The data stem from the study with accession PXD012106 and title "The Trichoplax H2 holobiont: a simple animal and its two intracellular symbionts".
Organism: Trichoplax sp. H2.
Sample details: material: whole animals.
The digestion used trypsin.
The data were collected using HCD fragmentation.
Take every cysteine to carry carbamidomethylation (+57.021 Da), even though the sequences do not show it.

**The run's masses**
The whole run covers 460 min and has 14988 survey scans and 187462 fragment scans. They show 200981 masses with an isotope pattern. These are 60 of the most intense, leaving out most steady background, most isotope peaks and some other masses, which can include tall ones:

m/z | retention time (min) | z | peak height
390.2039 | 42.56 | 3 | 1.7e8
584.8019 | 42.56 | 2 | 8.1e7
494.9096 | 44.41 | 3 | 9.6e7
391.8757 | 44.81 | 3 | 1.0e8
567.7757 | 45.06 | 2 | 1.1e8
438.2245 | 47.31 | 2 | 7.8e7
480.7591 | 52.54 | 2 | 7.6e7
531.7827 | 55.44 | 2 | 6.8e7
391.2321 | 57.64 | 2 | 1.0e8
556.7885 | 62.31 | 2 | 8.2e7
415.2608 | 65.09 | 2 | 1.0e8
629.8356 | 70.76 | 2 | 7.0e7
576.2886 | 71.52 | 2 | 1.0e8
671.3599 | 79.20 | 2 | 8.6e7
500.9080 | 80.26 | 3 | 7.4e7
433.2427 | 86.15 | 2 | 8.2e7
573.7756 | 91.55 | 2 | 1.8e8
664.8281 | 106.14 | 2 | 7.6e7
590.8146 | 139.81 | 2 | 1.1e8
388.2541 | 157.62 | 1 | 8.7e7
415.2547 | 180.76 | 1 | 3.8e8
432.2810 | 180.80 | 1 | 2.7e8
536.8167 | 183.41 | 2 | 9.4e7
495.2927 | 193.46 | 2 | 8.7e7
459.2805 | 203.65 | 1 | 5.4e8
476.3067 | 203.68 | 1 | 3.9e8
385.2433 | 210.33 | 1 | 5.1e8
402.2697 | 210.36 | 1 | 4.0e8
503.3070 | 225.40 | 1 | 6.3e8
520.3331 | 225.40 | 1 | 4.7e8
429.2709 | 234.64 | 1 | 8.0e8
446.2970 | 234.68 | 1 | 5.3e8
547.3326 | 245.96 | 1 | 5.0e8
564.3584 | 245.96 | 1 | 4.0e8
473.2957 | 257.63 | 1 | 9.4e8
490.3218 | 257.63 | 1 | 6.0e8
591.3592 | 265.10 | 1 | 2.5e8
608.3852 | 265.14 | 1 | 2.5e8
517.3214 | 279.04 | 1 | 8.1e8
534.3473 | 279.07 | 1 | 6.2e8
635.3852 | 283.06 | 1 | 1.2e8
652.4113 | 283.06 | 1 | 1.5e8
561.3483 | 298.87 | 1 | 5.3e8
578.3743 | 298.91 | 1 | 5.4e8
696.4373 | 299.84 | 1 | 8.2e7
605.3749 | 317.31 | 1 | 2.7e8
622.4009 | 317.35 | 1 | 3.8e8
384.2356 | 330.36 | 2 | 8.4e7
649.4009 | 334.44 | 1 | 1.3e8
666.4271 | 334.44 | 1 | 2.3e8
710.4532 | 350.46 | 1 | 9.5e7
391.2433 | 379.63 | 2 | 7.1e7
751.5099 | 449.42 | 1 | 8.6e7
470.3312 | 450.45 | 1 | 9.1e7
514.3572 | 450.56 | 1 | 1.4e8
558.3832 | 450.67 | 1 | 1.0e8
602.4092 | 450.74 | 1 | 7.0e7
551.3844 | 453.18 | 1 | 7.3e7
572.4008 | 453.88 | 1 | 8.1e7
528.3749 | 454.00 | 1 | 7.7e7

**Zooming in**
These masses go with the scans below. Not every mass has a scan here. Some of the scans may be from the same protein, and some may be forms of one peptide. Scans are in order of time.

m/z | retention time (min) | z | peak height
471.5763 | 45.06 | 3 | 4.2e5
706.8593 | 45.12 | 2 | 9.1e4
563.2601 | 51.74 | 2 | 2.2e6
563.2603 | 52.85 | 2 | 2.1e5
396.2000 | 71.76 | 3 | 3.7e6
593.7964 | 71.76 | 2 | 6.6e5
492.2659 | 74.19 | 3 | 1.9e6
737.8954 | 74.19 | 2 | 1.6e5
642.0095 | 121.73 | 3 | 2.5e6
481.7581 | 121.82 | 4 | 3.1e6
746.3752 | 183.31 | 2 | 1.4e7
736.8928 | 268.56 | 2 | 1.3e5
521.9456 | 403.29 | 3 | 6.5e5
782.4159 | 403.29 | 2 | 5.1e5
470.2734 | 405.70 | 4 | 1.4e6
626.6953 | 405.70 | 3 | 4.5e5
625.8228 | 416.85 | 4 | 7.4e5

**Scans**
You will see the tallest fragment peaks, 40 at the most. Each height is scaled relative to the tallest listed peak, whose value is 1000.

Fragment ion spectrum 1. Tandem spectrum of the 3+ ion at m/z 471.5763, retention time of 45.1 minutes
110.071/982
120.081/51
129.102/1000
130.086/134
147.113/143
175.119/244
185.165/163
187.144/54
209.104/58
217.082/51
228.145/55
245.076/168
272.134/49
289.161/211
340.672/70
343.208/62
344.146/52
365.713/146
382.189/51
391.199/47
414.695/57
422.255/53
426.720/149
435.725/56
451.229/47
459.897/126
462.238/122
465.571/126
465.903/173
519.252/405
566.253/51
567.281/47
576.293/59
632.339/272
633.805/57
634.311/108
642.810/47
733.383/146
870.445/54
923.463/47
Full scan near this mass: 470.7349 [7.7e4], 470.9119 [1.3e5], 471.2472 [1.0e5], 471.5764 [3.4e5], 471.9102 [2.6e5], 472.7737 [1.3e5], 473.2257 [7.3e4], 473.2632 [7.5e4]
Candidate: KDEVAHTLTENR [99%]
Peak identities:
ion	m/z
y1	175.119
y2	289.161
y4	519.252
y5	632.339
y6	733.383
y7	870.445
y7++	435.725
y11++	642.810
b6++	340.672
b7++	391.199
y2-NH3	272.134
y7-H2O++	426.720
y8-H2O	923.463
y8-H2O++	462.238
y10-H2O++	576.293
y11-H2O++	633.805
b7-H2O++	382.189
precursor-H2O+++	465.571
precursor-NH3+++	465.903
int AH	209.104
int DE-CO	217.082
int DE	245.076
int DEV	344.146
Imm-H	110.071

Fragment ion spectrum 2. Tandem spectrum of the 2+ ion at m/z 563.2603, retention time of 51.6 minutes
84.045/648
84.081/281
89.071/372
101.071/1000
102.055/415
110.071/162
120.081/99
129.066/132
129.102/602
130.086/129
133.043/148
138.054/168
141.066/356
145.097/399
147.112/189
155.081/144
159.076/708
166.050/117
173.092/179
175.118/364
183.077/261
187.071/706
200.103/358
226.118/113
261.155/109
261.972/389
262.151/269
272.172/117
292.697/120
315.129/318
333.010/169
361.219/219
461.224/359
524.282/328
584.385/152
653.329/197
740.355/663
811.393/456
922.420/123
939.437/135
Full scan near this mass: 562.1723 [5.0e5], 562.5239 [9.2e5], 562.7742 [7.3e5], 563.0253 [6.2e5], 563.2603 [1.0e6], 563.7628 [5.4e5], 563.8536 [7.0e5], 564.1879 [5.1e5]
Candidate: GEQASEYVSR [99%]
Peak identities:
ion	m/z
y1	175.118
y2	262.151
y3	361.219
y4	524.282
y5	653.329
y6	740.355
y7	811.393
b2	187.071
b3	315.129
y8-NH3	922.420
y8-H2O++	461.224
a2	159.076
Imm-E-H2O	84.045
Imm-Q	101.071
Imm-E	102.055

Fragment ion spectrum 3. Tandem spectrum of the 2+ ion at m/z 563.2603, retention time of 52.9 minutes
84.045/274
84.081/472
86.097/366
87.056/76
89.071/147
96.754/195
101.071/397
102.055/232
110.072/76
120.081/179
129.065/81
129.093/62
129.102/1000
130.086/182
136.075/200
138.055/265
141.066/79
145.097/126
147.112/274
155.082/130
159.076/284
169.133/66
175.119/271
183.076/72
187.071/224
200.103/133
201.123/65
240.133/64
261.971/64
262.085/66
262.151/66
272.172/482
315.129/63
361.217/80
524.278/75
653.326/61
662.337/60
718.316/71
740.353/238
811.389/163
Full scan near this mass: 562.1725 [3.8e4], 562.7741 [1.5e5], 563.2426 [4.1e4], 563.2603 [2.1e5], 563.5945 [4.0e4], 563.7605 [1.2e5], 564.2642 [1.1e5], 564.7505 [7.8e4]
The same precursor as scan 2. Shared peaks include scan 2's b3, y1, y2, y3, y4, y5, y6 and y7.
Candidate: GEQASEYVSR [99%]
Peak identities:
ion	m/z
y1	175.119
y2	262.151
y3	361.217
y4	524.278
y5	653.326
y6	740.353
y7	811.389
b2	187.071
b3	315.129
a2	159.076
Imm-E-H2O	84.045
Imm-Q	101.071
Imm-E	102.055
Imm-Y	136.075

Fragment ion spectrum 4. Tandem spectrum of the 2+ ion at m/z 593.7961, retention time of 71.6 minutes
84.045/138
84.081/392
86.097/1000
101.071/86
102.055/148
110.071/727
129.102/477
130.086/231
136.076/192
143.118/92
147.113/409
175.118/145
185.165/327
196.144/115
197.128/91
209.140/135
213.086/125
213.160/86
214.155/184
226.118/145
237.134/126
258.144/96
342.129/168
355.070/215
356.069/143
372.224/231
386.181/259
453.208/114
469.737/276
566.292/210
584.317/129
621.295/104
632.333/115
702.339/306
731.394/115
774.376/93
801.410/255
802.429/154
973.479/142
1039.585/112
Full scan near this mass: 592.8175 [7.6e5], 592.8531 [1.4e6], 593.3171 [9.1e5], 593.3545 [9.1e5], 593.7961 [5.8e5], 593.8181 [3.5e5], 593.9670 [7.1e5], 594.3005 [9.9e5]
Candidate: TFHVETPAER [90%]
Peak identities:
ion	m/z
y1	175.118
y6	702.339
y7	801.410
y8++	469.737
b3	386.181
Imm-E-H2O	84.045
Imm-E	102.055
Imm-H	110.071

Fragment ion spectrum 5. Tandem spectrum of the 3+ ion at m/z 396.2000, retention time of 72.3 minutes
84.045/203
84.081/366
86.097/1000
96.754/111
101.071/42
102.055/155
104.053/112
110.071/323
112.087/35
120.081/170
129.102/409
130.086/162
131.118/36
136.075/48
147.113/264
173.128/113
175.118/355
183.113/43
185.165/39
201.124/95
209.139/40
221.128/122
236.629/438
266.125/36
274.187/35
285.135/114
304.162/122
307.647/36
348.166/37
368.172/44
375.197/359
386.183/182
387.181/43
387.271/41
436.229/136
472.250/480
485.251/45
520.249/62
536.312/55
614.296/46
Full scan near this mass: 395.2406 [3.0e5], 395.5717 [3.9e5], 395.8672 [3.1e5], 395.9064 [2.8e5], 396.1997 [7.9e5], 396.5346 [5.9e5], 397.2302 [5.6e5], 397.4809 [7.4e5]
Candidate: TFHVETPAER [99%]
Peak identities:
ion	m/z
y1	175.118
y2	304.162
y3	375.197
y4	472.250
y4++	236.629
b3	386.183
b4	485.251
b5	614.296
b5++	307.647
b3-H2O	368.172
a2	221.128
int FH	285.135
Imm-E-H2O	84.045
Imm-E	102.055
Imm-H	110.071
Imm-R-NH3	112.087
Imm-F	120.081

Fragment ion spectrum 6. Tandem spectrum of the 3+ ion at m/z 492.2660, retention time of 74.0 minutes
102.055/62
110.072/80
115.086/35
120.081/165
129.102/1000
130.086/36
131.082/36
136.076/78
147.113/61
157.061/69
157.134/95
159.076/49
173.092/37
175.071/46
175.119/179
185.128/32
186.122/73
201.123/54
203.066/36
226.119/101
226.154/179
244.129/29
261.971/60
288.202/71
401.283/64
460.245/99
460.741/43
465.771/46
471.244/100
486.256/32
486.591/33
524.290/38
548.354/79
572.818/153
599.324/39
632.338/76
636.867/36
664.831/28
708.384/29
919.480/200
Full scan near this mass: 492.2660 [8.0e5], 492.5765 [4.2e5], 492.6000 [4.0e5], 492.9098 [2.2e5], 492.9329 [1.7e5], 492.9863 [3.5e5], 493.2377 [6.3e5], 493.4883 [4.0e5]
Candidate: SDKPKPNCFIIR [99%]
Peak identities:
ion	m/z
y1	175.119
y2	288.202
y3	401.283
y4	548.354
y5	708.384
y7	919.480
y7++	460.245
y8++	524.290
y9++	572.818
y10++	636.867
b2	203.066
a2	175.071
precursor-NH3+++	486.591
Imm-F	120.081

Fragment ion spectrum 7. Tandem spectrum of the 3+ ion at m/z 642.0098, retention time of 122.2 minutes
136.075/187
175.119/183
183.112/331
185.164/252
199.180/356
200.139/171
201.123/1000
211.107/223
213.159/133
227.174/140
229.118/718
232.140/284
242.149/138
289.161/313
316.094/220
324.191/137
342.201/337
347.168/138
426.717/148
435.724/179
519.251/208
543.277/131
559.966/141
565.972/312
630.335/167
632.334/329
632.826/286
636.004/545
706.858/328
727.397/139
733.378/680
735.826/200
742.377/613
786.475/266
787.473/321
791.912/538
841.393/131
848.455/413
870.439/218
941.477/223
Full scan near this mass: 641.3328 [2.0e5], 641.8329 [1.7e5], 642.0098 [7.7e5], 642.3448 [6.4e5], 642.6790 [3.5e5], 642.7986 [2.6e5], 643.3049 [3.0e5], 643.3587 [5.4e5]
Relative to scan 1, this peptide measures about 511.30 Da heavier. Shared peaks include that scan's y1, y2, y4, y5, y6, y7 and y7++.
Candidate: EVIVAKDEVAHTLTENR [99%]
Peak identities:
ion	m/z
y1	175.119
y2	289.161
y4	519.251
y5	632.334
y6	733.378
y7	870.439
y7++	435.724
y8	941.477
y12++	706.858
y13++	742.377
y14++	791.912
y15++	848.455
y15+++	565.972
b2	229.118
b3	342.201
y7-H2O++	426.717
b2-H2O	211.107
b3-H2O	324.191
a2	201.123
precursor-H2O+++	636.004
int VI-CO	185.164
int AK	200.139
int VI	213.159

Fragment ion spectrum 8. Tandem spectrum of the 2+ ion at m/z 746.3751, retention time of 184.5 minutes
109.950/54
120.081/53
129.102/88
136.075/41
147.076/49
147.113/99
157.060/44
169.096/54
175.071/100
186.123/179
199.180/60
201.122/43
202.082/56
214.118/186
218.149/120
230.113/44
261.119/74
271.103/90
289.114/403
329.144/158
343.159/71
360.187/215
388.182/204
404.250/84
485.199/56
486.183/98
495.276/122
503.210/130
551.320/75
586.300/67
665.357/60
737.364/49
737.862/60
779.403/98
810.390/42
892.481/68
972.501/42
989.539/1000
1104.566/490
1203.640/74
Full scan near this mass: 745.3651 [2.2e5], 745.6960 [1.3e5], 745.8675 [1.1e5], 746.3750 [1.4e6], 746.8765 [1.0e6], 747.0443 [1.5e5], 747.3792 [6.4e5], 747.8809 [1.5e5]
Candidate: SSNVDPLNNFSVAK [99%]
Peak identities:
ion	m/z
y1	147.113
y2	218.149
y4	404.250
y5	551.320
y6	665.357
y7	779.403
y8	892.481
y9	989.539
y9++	495.276
y10	1104.566
y11	1203.640
b2	175.071
b3	289.114
b4	388.182
b5	503.210
y1-H2O	129.102
y2-NH3	201.122
b2-H2O	157.060
b3-H2O	271.103
b5-H2O	485.199
b5-NH3	486.183
a2	147.076
a3	261.119
a4	360.187
precursor-H2O++	737.364
precursor-NH3++	737.862
int NV-CO	186.123
int SN	202.082
int NV	214.118
int NVD	329.144
int PLNNF	586.300
Imm-F	120.081

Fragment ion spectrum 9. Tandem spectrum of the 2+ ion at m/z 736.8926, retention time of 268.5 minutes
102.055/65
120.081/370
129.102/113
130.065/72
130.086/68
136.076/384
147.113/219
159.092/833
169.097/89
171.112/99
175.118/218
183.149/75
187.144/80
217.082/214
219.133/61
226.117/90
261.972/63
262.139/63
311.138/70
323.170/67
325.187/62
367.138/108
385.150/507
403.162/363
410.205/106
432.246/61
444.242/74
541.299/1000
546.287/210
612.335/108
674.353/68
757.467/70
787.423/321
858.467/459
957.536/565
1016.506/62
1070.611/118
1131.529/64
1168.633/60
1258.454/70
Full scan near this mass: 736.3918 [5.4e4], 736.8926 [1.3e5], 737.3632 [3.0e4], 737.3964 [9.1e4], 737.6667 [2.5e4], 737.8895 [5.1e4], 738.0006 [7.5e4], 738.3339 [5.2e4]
Candidate: ESWIVAIQNVADK [99%]
Peak identities:
ion	m/z
y1	147.113
y2	262.139
y4	432.246
y5	546.287
y6	674.353
y7	787.423
y8	858.467
y9	957.536
y10	1070.611
b2	217.082
b3	403.162
y1-H2O	129.102
y1-NH3	130.086
b3-H2O	385.150
a1	102.055
int VA	171.112
Imm-W	159.092

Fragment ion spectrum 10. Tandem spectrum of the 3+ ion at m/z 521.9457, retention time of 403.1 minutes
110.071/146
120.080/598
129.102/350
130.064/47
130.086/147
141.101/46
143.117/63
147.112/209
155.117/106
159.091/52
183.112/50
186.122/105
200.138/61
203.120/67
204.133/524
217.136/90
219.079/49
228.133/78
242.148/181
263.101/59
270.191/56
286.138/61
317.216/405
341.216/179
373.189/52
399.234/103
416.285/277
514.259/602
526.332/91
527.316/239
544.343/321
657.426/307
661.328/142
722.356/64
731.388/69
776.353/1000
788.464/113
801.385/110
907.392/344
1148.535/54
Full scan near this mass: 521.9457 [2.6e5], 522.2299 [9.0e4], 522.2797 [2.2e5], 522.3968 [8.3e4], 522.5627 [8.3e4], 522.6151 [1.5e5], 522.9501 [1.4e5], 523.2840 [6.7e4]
Candidate: RLEDFDMLQVLGK [99%]
Peak identities:
ion	m/z
y1	147.112
y2	204.133
y3	317.216
y4	416.285
y5	544.343
y6	657.426
y7	788.464
b2	270.191
b3	399.234
b4	514.259
b5	661.328
b6	776.353
b7	907.392
b9	1148.535
y1-H2O	129.102
y1-NH3	130.086
y2-H2O	186.122
y5-NH3	527.316
int QV-CO	200.138
int QV	228.133
int LQ	242.148
int DF	263.101
int LQV	341.216
int MLQ	373.189
Imm-F	120.080

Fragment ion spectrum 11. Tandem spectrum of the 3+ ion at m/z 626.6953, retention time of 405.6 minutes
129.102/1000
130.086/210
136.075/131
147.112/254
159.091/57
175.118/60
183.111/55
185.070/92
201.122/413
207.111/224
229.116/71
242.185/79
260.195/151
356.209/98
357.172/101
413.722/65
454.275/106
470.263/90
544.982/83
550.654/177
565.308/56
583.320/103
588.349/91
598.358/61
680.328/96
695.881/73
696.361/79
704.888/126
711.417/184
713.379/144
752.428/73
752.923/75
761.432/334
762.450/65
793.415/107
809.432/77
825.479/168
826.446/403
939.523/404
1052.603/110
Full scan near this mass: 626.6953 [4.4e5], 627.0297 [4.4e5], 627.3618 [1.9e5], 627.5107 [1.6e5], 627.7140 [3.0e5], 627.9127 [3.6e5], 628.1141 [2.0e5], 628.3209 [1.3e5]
Candidate: DLKLENLLLDKEGHIK [99%]
Peak identities:
ion	m/z
y1	147.112
y2	260.195
y4	454.275
y5	583.320
y6	711.417
y6++	356.209
y7	826.446
y7++	413.722
y8	939.523
y8++	470.263
y9	1052.603
y12++	704.888
y13++	761.432
y14++	825.479
y14+++	550.654
y15+++	588.349
b2	229.116
b6	713.379
y1-H2O	129.102
y1-NH3	130.086
y2-H2O	242.185
y5-H2O	565.308
y12-H2O++	695.881
y13-H2O++	752.428
y13-NH3++	752.923
b6-NH3	696.361
b7-NH3	809.432
a2	201.122

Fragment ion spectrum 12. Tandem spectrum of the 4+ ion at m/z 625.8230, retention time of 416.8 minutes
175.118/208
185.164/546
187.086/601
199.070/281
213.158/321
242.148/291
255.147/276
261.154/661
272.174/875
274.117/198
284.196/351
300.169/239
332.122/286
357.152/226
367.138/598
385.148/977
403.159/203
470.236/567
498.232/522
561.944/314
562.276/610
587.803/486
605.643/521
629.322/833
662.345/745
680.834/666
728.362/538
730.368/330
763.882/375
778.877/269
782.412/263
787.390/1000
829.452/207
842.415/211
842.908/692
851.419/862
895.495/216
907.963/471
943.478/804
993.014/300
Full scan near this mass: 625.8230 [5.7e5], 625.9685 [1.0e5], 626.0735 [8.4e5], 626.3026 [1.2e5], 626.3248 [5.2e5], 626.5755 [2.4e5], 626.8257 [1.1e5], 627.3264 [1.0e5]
Candidate: ESWIVAIQNVADKLREEEENK [99%]
Peak identities:
ion	m/z
y2	261.154
y9++	587.803
y11++	680.834
y12++	730.368
y13++	787.390
y14++	851.419
y15++	907.963
y15+++	605.643
y16++	943.478
y16+++	629.322
y17++	993.014
y17+++	662.345
b3	403.159
y3-NH3++	187.086
y13-NH3++	778.877
y14-H2O++	842.415
y14-NH3++	842.908
b2-H2O	199.070
b3-H2O	385.148
b4-H2O	498.232
int IV-CO	185.164
int IV	213.158
int IQ	242.148
int WI-CO	272.174
int SW	274.117
int IVA	284.196
int WI	300.169

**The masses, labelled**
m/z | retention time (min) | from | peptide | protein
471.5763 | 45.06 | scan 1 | KDEVAHTLTENR | non-specific serine/threonine protein kinase (B3SCA2)
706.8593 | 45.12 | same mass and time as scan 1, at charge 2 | KDEVAHTLTENR | non-specific serine/threonine protein kinase (B3SCA2)
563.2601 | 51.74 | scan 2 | GEQASEYVSR | non-specific serine/threonine protein kinase (B3SCA2)
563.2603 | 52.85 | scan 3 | GEQASEYVSR | non-specific serine/threonine protein kinase (B3SCA2)
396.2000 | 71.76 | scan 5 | TFHVETPAER | non-specific serine/threonine protein kinase (B3SCA2)
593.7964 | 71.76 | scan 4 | TFHVETPAER | non-specific serine/threonine protein kinase (B3SCA2)
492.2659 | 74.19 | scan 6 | SDKPKPNCFIIR | non-specific serine/threonine protein kinase (B3SCA2)
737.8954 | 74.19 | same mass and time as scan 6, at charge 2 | SDKPKPNCFIIR | non-specific serine/threonine protein kinase (B3SCA2)
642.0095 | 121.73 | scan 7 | EVIVAKDEVAHTLTENR | non-specific serine/threonine protein kinase (B3SCA2)
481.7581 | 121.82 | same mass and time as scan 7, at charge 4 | EVIVAKDEVAHTLTENR | non-specific serine/threonine protein kinase (B3SCA2)
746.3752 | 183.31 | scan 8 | SSNVDPLNNFSVAK | non-specific serine/threonine protein kinase (B3SCA2)
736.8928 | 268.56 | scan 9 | ESWIVAIQNVADK | non-specific serine/threonine protein kinase (B3SCA2)
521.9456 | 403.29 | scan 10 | RLEDFDMLQVLGK | non-specific serine/threonine protein kinase (B3SCA2)
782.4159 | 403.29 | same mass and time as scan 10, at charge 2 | RLEDFDMLQVLGK | non-specific serine/threonine protein kinase (B3SCA2)
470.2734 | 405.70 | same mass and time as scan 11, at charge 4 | DLKLENLLLDKEGHIK | non-specific serine/threonine protein kinase (B3SCA2)
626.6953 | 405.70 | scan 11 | DLKLENLLLDKEGHIK | non-specific serine/threonine protein kinase (B3SCA2)
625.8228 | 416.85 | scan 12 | ESWIVAIQNVADKLREEEENK | non-specific serine/threonine protein kinase (B3SCA2)

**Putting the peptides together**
- Scans 1, 2, 3, 4, 5, 6, 7, 8, 9, 10, 11 and 12: 10 peptides of non-specific serine/threonine protein kinase (TRIADDRAFT_51134, B3SCA2, Trichoplax adhaerens). These scans cover residues 41-54, 60-71, 82-112, 115-124, 153-165, 191-207 and 280-295 of its 489 residues.